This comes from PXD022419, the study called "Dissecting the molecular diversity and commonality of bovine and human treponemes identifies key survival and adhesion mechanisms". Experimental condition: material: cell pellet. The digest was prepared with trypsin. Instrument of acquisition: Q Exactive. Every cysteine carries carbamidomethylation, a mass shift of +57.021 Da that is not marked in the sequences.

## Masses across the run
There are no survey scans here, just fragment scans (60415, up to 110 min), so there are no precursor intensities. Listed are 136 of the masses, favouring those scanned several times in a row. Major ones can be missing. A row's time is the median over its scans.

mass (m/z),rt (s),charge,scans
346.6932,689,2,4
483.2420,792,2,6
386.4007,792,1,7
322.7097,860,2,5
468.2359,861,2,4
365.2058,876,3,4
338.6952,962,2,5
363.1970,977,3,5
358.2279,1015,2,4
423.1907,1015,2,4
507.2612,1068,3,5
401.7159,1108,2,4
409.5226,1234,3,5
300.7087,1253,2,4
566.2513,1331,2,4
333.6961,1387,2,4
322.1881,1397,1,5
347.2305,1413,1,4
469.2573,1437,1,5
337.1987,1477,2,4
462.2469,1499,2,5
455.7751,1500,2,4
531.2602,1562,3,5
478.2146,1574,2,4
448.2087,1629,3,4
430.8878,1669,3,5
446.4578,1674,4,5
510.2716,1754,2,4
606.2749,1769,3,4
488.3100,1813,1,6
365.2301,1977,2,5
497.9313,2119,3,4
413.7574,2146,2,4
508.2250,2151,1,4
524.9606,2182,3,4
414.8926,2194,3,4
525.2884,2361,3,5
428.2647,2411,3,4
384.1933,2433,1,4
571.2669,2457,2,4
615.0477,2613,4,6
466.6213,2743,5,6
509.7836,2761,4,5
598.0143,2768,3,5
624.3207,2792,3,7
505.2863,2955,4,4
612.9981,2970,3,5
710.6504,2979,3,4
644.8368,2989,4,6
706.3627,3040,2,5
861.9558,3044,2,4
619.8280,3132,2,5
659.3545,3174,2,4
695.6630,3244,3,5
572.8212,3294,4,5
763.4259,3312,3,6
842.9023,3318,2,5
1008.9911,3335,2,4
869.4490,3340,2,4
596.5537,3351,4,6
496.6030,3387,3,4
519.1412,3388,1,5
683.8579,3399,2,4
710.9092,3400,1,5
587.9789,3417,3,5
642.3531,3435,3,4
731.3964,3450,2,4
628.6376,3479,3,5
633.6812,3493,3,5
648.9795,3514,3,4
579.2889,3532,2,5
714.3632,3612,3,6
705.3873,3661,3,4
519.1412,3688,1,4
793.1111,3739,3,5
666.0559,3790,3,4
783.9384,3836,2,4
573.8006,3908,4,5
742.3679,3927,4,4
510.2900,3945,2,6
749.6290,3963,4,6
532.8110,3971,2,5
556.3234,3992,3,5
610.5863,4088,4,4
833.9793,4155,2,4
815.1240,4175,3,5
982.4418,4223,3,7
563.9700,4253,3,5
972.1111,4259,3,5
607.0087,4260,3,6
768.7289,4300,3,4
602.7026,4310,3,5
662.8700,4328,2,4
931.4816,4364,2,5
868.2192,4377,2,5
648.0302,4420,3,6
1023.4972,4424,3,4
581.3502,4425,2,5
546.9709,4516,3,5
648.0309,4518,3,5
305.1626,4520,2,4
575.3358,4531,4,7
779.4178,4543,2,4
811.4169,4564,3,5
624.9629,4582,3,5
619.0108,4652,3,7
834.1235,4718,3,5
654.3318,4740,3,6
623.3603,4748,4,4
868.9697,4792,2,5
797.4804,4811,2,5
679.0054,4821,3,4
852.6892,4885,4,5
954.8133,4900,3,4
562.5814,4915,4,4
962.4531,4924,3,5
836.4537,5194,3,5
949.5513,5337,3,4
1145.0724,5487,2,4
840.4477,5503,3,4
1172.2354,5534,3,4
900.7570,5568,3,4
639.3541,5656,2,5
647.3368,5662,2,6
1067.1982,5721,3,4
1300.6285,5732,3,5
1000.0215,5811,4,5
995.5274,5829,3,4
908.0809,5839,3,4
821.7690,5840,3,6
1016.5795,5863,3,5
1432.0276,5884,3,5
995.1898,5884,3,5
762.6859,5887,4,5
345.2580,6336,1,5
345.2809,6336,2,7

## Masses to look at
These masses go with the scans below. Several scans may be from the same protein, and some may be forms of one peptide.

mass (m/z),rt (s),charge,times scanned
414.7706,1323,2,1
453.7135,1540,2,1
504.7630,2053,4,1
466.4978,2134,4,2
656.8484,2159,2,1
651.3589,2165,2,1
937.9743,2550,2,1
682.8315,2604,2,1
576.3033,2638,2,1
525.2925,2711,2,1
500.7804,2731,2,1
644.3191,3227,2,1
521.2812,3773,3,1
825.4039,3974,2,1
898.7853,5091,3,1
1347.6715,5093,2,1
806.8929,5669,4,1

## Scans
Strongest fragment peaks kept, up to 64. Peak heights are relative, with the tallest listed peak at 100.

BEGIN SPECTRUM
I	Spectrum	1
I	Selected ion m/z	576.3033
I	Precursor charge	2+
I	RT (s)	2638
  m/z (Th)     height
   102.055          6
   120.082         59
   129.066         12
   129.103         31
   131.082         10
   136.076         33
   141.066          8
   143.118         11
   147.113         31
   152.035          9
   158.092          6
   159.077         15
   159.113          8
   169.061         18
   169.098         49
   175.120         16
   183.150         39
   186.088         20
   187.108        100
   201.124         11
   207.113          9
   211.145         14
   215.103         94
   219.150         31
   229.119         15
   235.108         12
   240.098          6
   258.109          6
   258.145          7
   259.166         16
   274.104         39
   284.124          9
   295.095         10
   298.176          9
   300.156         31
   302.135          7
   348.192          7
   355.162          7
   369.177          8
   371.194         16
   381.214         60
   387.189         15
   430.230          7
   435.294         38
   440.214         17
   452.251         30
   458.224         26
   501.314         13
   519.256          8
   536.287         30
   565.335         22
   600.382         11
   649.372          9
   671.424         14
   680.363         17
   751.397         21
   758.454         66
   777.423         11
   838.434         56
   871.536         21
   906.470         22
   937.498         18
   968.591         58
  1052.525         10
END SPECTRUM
Possible identities:
- VDVSADLAYAK | secure
Source protein: Ribosome-binding factor A (rbfA, A0A0B7H1K7, Treponema phagedenis)
Explained peaks:
147.11 y1
381.21 y3
452.25 y4
565.34 y5
680.36 y6
751.40 y7
838.43 y8
937.50 y9
1052.53 y10
215.10 b2
129.10 y1-H2O
201.12 y2-NH3
187.11 a2
258.15 VSA internal
274.10 SAD internal
284.12 DVS-H2O internal
300.16 ADL internal
302.14 DVS internal
348.19 LAY internal
371.19 ADLA internal
387.19 SADL internal
136.08 immonium Y
Further peaks fit a co-eluting peptide: FVEQIPTYR (2+), giving y1 175.12, y4 536.29, y5 649.37, y6 777.42, y7 906.47

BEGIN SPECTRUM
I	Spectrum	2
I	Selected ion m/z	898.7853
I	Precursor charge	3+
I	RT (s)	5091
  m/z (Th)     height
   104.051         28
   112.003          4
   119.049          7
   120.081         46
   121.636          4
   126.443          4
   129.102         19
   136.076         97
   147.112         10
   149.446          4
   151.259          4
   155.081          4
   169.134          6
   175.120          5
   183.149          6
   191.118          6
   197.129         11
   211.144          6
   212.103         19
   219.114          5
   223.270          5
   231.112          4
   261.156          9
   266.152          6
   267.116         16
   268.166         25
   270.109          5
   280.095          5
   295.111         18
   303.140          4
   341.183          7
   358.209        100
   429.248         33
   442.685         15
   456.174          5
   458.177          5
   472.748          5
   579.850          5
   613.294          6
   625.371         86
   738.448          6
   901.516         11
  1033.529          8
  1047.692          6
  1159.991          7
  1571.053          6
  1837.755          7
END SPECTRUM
Possible identities:
- GTFNPLGLIGPDADMYMYIPVAPNK | probable
Source protein: Outer membrane-associated lipoprotein TP0453 domain-containing protein (TPHV1_20066, A0A0B7GSF9, Treponema phagedenis)
Explained peaks:
147.11 y1
261.16 y2
358.21 y3
429.25 y4
625.37 y6
738.45 y7
901.52 y8
129.10 y1-H2O
341.18 y3-NH3
613.29 b6-NH3
155.08 GP internal
169.13 PV-CO internal
183.15 PL-CO internal
197.13 PV internal
211.14 PL internal
212.10 NP internal
267.12 MY-CO internal
268.17 PLG internal
270.11 GPD internal
295.11 MY internal
458.18 YMY internal
104.05 immonium M
120.08 immonium F
136.08 immonium Y

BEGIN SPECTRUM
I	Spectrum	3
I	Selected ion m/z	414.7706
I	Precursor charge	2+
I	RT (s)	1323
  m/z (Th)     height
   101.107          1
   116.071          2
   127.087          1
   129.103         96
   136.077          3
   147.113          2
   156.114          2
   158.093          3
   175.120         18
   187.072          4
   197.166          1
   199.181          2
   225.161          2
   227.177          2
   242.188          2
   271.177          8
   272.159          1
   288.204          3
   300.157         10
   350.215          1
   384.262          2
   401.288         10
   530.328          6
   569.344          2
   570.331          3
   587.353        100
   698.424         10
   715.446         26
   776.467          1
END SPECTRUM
Possible identities:
- LKGEIIR | probable
Explained peaks:
175.12 y1
288.20 y2
401.29 y3
530.33 y4
587.35 y5
715.45 y6
242.19 b2
158.09 y1-NH3
271.18 y2-NH3
384.26 y3-NH3
569.34 y5-H2O
570.33 y5-NH3
698.42 y6-NH3
225.16 b2-NH3
187.07 GE internal
199.18 II-CO internal
227.18 II internal
300.16 GEI internal
101.11 immonium K

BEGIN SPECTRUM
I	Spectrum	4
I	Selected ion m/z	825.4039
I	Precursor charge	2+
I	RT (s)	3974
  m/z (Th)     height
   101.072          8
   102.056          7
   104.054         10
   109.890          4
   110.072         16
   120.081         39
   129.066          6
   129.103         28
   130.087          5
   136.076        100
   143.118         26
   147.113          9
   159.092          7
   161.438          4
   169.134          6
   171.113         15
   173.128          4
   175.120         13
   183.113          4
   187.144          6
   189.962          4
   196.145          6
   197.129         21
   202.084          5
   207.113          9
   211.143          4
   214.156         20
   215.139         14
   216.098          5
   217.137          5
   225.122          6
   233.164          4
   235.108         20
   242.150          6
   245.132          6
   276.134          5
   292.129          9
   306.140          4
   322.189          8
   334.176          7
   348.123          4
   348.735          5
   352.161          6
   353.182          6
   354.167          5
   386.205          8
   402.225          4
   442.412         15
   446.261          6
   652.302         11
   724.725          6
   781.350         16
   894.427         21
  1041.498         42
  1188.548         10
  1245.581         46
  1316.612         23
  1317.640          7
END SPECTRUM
Possible identities:
- AVYAGFFIESNEFR | secure
Source protein: Outer membrane-associated lipoprotein TP0453 domain-containing protein (TPHV1_20066, A0A0B7GSF9, Treponema phagedenis)
Explained peaks:
175.12 y1
322.19 y2
652.30 y5
781.35 y6
894.43 y7
1041.50 y8
1188.55 y9
1245.58 y10
1316.61 y11
171.11 b2
334.18 b3
143.12 a2
101.07 AG-CO internal
129.07 AG internal
202.08 SN internal
207.11 YA-CO internal
235.11 YA internal
276.13 AGF internal
292.13 YAG internal
102.06 immonium E
120.08 immonium F
136.08 immonium Y

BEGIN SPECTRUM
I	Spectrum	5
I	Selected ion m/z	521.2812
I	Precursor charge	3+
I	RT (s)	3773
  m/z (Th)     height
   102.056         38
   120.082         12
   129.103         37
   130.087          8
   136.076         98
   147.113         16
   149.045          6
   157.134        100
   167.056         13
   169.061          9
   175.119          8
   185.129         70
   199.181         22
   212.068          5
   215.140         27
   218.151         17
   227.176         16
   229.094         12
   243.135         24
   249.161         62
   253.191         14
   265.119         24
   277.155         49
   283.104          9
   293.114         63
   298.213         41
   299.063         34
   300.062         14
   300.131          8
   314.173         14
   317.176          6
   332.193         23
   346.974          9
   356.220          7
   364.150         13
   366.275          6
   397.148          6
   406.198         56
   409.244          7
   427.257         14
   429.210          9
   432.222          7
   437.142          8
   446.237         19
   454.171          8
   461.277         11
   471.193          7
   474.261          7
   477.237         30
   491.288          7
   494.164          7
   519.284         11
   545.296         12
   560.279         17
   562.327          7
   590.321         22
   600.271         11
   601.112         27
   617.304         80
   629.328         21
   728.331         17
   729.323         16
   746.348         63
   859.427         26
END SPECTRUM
Possible identities:
- ALLYEILEGNNNAK | secure
Source protein: Outer membrane-associated lipoprotein TP0453 domain-containing protein (TPHV1_20066, A0A0B7GSF9, Treponema phagedenis)
Explained peaks:
147.11 y1
218.15 y2
332.19 y3
446.24 y4
560.28 y5
617.30 y6
746.35 y7
859.43 y8
185.13 b2
298.21 b3
461.28 b4
590.32 b5
129.10 y1-H2O
130.09 y1-NH3
429.21 y4-NH3
600.27 y6-NH3
728.33 y7-H2O
729.32 y7-NH3
157.13 a2
562.33 a5
199.18 LL-CO internal
215.14 EI-CO internal
227.18 LL internal
229.09 NN internal
243.14 EI internal
249.16 LY-CO internal
265.12 YE-CO internal
277.16 LY internal
293.11 YE internal
300.13 NNA internal
356.22 EIL internal
406.20 LYE internal
519.28 LLYE internal
102.06 immonium E
136.08 immonium Y

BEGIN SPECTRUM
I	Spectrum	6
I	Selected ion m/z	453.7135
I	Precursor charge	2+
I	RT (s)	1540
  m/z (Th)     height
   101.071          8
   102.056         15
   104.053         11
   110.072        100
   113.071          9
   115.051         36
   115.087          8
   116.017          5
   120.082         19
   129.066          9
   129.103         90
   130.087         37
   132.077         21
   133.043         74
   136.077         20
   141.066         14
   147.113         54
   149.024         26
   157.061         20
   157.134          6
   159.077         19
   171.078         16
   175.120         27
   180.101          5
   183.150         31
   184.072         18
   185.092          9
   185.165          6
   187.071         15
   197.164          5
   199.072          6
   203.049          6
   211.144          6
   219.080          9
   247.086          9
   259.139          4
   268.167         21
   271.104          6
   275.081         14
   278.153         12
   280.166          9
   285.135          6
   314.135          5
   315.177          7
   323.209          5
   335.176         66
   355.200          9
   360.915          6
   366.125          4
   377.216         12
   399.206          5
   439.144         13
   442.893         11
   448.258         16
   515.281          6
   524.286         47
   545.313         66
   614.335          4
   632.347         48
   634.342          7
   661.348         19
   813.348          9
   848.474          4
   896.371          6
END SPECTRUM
Possible identities:
- GGCSPIGMK | probable
Source protein: Cys-tRNA(Pro)/Cys-tRNA(Cys) deacylase (ybaK, A0AAE6IXL9, Treponema phagedenis)
Explained peaks:
147.11 y1
278.15 y2
335.18 y3
448.26 y4
545.31 y5
632.35 y6
115.05 b2
275.08 b3
129.10 y1-H2O
130.09 y1-NH3
614.34 y6-H2O
247.09 a3
268.17 PIG internal
355.20 SPIG internal
399.21 PIGM internal
104.05 immonium M
133.04 immonium C(cam)

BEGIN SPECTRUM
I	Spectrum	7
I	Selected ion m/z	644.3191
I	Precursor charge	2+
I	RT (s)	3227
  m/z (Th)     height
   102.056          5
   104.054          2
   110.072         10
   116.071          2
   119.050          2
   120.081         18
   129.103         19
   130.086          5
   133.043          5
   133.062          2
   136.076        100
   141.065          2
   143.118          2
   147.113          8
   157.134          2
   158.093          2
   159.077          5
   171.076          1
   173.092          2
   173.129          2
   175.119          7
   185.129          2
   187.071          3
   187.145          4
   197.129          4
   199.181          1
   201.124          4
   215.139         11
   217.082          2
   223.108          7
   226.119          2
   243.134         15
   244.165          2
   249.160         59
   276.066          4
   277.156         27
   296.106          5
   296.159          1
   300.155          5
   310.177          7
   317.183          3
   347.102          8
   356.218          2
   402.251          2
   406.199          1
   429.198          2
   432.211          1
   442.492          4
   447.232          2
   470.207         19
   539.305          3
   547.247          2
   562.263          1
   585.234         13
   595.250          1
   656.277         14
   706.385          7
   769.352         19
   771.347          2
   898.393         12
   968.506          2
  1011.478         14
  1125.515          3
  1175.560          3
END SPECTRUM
Possible identities:
- IYLELADCYK | secure
Source protein: Tetratricopeptide repeat protein (FUT82_09805, A0A0B7GSI5, Treponema phagedenis)
Explained peaks:
147.11 y1
310.18 y2
470.21 y3
585.23 y4
656.28 y5
769.35 y6
898.39 y7
1011.48 y8
277.16 b2
129.10 y1-H2O
130.09 y1-NH3
249.16 a2
157.13 LA-CO internal
159.08 AD-CO internal
185.13 LA internal
187.07 AD internal
215.14 LE-CO internal
243.13 LE internal
276.07 DC internal
300.16 LAD internal
347.10 ADC internal
356.22 LEL internal
406.20 YLE internal
429.20 ELAD internal
102.06 immonium E
133.04 immonium C(cam)
136.08 immonium Y

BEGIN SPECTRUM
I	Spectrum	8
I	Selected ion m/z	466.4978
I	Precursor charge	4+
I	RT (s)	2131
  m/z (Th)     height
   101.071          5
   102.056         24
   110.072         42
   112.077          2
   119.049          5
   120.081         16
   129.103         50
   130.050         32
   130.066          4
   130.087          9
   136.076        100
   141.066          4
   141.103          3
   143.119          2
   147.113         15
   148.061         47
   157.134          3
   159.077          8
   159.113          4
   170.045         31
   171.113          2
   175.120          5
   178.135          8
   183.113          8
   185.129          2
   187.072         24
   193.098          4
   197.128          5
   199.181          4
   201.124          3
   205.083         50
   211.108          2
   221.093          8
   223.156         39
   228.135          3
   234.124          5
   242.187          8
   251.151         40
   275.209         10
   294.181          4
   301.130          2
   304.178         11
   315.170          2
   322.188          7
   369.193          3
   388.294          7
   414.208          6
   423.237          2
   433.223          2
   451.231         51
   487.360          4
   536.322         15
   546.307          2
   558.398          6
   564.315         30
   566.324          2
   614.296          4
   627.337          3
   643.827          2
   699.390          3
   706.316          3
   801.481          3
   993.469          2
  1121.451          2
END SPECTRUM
Possible identities: unidentified

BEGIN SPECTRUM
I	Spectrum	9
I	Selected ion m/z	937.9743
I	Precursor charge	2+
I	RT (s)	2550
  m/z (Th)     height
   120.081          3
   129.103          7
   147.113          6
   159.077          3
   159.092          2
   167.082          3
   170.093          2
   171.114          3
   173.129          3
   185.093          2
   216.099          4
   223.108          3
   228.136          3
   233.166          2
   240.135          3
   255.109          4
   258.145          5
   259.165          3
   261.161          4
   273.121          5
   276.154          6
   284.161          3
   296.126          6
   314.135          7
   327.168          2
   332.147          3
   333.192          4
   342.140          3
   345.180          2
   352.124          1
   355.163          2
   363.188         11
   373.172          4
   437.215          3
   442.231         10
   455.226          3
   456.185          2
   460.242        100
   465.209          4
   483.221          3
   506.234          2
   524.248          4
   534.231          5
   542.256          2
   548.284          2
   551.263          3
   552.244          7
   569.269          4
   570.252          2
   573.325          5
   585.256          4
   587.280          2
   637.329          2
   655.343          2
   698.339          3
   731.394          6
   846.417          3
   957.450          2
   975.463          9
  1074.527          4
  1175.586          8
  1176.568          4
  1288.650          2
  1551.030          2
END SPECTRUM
Possible identities:
- IGGTGNSITVEDGTIPSEK | secure
Source protein: Outer membrane-associated lipoprotein TP0453 domain-containing protein (TPHV1_20066, A0A0B7GSF9, Treponema phagedenis)
Explained peaks:
147.11 y1
276.15 y2
363.19 y3
460.24 y4
573.33 y5
731.39 y7
846.42 y8
975.46 y9
1074.53 y10
1175.59 y11
1288.65 y12
171.11 b2
228.14 b3
587.28 b7
129.10 y1-H2O
258.15 y2-H2O
345.18 y3-H2O
442.23 y4-H2O
957.45 y9-H2O
483.22 b6-NH3
569.27 b7-H2O
570.25 b7-NH3
159.08 GT internal
167.08 PS-H2O internal
185.09 PS internal
216.10 GGT internal
255.11 TGN-H2O internal
273.12 TGN internal
296.13 PSE-H2O internal
314.14 PSE internal

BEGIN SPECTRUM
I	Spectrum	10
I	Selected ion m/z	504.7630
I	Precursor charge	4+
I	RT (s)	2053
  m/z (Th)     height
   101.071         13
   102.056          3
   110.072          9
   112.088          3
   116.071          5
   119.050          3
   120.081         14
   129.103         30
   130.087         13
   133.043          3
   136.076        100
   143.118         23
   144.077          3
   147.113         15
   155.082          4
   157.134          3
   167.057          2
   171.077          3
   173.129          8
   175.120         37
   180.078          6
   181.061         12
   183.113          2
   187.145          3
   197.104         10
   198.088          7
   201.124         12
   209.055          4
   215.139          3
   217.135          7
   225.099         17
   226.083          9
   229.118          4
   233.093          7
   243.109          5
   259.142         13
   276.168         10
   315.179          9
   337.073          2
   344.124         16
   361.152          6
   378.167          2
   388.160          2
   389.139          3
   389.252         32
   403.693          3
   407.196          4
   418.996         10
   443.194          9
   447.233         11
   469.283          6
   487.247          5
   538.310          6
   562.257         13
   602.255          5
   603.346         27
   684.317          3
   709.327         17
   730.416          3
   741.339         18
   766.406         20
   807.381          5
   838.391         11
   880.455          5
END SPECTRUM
Possible identities: none found

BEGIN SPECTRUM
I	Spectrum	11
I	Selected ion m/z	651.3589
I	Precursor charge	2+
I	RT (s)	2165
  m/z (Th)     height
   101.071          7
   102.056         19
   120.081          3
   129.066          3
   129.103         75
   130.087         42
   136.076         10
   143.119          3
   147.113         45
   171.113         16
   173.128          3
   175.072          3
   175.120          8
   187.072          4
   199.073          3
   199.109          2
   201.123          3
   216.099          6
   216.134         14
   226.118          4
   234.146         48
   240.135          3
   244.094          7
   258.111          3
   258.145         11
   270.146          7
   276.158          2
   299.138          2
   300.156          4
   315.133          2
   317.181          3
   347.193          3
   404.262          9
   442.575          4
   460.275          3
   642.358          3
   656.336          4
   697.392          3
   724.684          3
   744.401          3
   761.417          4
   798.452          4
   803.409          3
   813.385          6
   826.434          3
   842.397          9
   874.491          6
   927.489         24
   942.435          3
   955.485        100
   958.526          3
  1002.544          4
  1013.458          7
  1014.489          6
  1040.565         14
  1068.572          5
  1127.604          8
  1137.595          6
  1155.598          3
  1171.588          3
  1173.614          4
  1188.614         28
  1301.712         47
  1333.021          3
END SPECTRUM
Possible identities:
- LGEQIREEISK | secure
Source protein: Ribosome-binding factor A (rbfA, A0A0B7H1K7, Treponema phagedenis)
Explained peaks:
147.11 y1
234.15 y2
761.42 y6
874.49 y7
1002.54 y8
1188.61 y10
171.11 b2
300.16 b3
697.39 b6
826.43 b7
955.49 b8
1068.57 b9
1155.60 b10
129.10 y1-H2O
130.09 y1-NH3
216.13 y2-H2O
744.40 y6-NH3
1171.59 y10-NH3
1137.60 b10-H2O
143.12 a2
798.45 a7
927.49 a8
1127.60 a10
642.36 precursor-H2O 2+
1301.71 precursor
173.13 IS-CO internal
187.07 GE internal
201.12 IS internal
315.13 GEQ internal
101.07 immonium Q
102.06 immonium E

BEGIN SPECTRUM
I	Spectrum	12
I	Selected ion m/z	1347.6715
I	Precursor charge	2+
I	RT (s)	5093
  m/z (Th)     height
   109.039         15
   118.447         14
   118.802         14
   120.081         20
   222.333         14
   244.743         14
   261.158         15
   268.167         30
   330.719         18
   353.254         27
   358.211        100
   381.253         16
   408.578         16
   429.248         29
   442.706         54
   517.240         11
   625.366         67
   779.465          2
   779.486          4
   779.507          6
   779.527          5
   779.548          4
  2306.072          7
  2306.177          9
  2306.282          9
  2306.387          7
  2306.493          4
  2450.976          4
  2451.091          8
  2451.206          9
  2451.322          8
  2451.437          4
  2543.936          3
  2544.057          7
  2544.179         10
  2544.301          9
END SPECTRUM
Same neutral mass as scan 2, at another charge and at about the same time. Recurring here: that scan's y2, y3, y4 and y6.
Possible identities:
- GTFNPLGLIGPDADMYMYIPVAPNK | uncertain
Source protein: Outer membrane-associated lipoprotein TP0453 domain-containing protein (TPHV1_20066, A0A0B7GSF9, Treponema phagedenis), if the peptide is right
Explained peaks:
261.16 y2
358.21 y3
429.25 y4
625.37 y6
517.24 b5
268.17 PLG internal
381.25 PLGL internal
120.08 immonium F

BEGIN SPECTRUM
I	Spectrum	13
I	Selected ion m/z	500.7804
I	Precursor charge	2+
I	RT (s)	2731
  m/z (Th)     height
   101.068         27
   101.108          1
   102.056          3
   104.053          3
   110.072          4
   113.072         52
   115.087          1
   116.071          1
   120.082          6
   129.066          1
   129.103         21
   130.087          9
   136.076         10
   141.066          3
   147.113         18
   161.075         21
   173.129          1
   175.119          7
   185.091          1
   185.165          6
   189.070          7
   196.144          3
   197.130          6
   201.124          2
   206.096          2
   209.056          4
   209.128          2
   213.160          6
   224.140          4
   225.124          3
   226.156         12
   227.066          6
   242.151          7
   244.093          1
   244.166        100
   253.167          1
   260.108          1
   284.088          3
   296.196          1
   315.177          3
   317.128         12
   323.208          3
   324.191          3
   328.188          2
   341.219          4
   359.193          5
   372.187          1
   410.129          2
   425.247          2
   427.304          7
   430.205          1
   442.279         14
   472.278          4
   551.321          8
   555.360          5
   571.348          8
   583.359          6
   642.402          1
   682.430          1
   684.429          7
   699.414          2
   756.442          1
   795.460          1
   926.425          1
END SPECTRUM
Possible identities:
- GMQLVLDPK | secure
Source protein: Cys-tRNA(Pro)/Cys-tRNA(Cys) deacylase (ybaK, A0AAE6IXL9, Treponema phagedenis)
Explained peaks:
147.11 y1
244.17 y2
359.19 y3
472.28 y4
571.35 y5
684.43 y6
189.07 b2
317.13 b3
129.10 y1-H2O
130.09 y1-NH3
226.16 y2-H2O
795.46 y7-NH3
161.08 a2
185.17 LV-CO internal
213.16 LV internal
242.15 QL internal
260.11 MQ internal
328.19 VLD internal
341.22 QLV internal
101.11 immonium K
104.05 immonium M

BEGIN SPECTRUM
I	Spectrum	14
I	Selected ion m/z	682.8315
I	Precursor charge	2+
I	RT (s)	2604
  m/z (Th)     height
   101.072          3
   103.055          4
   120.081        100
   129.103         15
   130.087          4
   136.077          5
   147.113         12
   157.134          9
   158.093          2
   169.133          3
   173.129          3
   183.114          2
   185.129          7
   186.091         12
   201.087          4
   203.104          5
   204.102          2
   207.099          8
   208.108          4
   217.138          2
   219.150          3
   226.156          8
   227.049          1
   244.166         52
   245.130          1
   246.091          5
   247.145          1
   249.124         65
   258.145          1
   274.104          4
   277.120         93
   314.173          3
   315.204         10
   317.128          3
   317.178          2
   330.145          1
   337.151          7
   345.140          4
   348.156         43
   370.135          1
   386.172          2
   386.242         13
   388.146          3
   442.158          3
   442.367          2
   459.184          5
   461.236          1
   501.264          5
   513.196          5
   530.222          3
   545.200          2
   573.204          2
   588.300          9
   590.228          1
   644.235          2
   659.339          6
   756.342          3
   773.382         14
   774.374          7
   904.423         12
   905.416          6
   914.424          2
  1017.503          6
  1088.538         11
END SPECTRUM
Possible identities:
- FEALMNASDAAPK | secure
Source protein: Outer membrane-associated lipoprotein TP0453 domain-containing protein (TPHV1_20066, A0A0B7GSF9, Treponema phagedenis)
Explained peaks:
147.11 y1
244.17 y2
315.20 y3
386.24 y4
501.26 y5
588.30 y6
659.34 y7
773.38 y8
904.42 y9
1017.50 y10
1088.54 y11
277.12 b2
348.16 b3
461.24 b4
129.10 y1-H2O
130.09 y1-NH3
226.16 y2-H2O
330.15 b3-H2O
249.12 a2
157.13 AL-CO internal
185.13 AL internal
201.09 EA internal
217.14 LM-CO internal
245.13 LM internal
246.09 MN internal
274.10 ASD internal
314.17 EAL internal
317.13 MNA internal
345.14 ASDA internal
388.15 NASD internal
120.08 immonium F

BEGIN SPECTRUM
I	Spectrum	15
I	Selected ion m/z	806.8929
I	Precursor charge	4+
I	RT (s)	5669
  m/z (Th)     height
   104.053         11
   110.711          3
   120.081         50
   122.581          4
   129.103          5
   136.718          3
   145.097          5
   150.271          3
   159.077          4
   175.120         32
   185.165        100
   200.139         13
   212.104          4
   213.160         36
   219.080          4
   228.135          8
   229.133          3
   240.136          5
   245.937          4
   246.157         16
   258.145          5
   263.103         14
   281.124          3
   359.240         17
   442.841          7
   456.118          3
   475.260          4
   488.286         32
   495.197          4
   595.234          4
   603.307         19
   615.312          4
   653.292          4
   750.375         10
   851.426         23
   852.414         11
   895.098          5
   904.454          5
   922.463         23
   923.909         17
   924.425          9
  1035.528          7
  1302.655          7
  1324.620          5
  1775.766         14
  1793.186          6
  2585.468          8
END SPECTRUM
Possible identities: unassigned

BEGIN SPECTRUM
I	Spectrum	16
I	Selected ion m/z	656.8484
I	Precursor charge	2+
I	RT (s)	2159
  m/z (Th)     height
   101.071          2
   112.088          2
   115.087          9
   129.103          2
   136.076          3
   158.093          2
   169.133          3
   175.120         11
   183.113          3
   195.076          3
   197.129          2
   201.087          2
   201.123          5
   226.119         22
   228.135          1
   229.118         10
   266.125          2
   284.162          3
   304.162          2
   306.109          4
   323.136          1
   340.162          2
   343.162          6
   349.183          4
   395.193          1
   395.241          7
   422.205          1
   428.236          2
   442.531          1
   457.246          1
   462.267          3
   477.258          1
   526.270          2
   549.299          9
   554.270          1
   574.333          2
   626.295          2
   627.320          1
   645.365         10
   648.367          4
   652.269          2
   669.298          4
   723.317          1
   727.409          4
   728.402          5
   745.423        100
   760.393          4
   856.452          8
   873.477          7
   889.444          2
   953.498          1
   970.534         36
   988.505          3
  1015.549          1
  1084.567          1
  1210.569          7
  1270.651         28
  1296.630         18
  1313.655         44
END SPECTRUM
Possible identities:
- LDNPQPVSLSSR | secure
Source protein: Outer membrane-associated lipoprotein TP0453 domain-containing protein (TPHV1_20066, A0A0B7GSF9, Treponema phagedenis)
Explained peaks:
175.12 y1
349.18 y3
462.27 y4
549.30 y5
648.37 y6
745.42 y7
873.48 y8
970.53 y9
1084.57 y10
229.12 b2
343.16 b3
158.09 y1-NH3
727.41 y7-H2O
856.45 y8-NH3
428.24 y8-H2O 2+
953.50 y9-NH3
477.26 y9-NH3 2+
422.21 b4-H2O
201.12 a2
169.13 PV-CO internal
197.13 PV internal
226.12 PQ internal
284.16 PVS internal
340.16 NPQ internal
101.07 immonium Q
112.09 immonium R-NH3

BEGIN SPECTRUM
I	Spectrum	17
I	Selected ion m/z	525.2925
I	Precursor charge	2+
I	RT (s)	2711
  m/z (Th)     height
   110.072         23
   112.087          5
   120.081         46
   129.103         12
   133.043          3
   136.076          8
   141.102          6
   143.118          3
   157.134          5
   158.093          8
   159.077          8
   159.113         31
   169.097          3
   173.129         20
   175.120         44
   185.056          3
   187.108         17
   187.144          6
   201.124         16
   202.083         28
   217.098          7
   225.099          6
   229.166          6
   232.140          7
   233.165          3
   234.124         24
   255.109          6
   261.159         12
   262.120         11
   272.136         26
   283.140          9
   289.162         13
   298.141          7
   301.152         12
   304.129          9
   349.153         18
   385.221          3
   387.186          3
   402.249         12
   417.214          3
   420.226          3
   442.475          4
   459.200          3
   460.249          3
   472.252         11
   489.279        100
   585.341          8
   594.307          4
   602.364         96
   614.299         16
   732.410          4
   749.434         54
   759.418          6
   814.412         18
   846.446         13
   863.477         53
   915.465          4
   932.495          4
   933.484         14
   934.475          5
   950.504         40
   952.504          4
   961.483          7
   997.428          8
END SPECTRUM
Possible identities:
- VSNFLSINR | secure
Source protein: Ribosome-binding factor A (rbfA, A0A0B7H1K7, Treponema phagedenis)
Explained peaks:
175.12 y1
289.16 y2
402.25 y3
489.28 y4
602.36 y5
749.43 y6
863.48 y7
950.50 y8
187.11 b2
301.15 b3
158.09 y1-NH3
272.14 y2-NH3
385.22 y3-NH3
472.25 y4-NH3
585.34 y5-NH3
732.41 y6-NH3
846.45 y7-NH3
932.50 y8-H2O
933.48 y8-NH3
169.10 b2-H2O
283.14 b3-H2O
159.11 a2
173.13 LS-CO internal
201.12 LS internal
202.08 SN internal
233.17 FL-CO internal
234.12 NF-CO internal
261.16 FL internal
262.12 NF internal
349.15 SNF internal
112.09 immonium R-NH3
120.08 immonium F

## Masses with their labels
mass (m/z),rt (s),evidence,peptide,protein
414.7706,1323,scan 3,LKGEIIR,-
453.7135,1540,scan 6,GGCSPIGMK,ybaK
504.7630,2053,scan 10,unlabelled,-
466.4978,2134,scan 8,unlabelled,-
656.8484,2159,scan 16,LDNPQPVSLSSR,Outer membrane-associated lipoprotein TP0453 domain-containing protein (A0A0B7GSF9)
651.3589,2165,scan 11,LGEQIREEISK,rbfA
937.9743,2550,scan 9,IGGTGNSITVEDGTIPSEK,Outer membrane-associated lipoprotein TP0453 domain-containing protein (A0A0B7GSF9)
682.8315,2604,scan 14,FEALMNASDAAPK,Outer membrane-associated lipoprotein TP0453 domain-containing protein (A0A0B7GSF9)
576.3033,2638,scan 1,VDVSADLAYAK,rbfA
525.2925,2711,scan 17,VSNFLSINR,rbfA
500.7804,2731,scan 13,GMQLVLDPK,ybaK
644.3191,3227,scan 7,IYLELADCYK,Tetratricopeptide repeat protein (A0A0B7GSI5)
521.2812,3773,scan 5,ALLYEILEGNNNAK,Outer membrane-associated lipoprotein TP0453 domain-containing protein (A0A0B7GSF9)
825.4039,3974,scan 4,AVYAGFFIESNEFR,Outer membrane-associated lipoprotein TP0453 domain-containing protein (A0A0B7GSF9)
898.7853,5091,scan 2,GTFNPLGLIGPDADMYMYIPVAPNK,Outer membrane-associated lipoprotein TP0453 domain-containing protein (A0A0B7GSF9)
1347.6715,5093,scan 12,GTFNPLGLIGPDADMYMYIPVAPNK (uncertain),"Outer membrane-associated lipoprotein TP0453 domain-containing protein (A0A0B7GSF9), if the peptide is right"
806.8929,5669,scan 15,unlabelled,-

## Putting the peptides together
- Scans 1, 11 and 17: 3 peptides of Ribosome-binding factor A (rbfA, A0A0B7H1K7, Treponema phagedenis). These scans cover residues 9-19 and 31-50 of its 125 residues.
- Scans 2, 4, 5, 9, 14 and 16: 6 peptides of Outer membrane-associated lipoprotein TP0453 domain-containing protein (TPHV1_20066, A0A0B7GSF9, Treponema phagedenis). These scans cover residues 29-67, 78-91, 159-183 and 255-273 of its 284 residues. Scan 12 may belong here too.
- Scans 6 and 13: 2 peptides of Cys-tRNA(Pro)/Cys-tRNA(Cys) deacylase (ybaK, A0AAE6IXL9, Treponema phagedenis). These scans cover residues 99-107 and 132-140 of its 156 residues.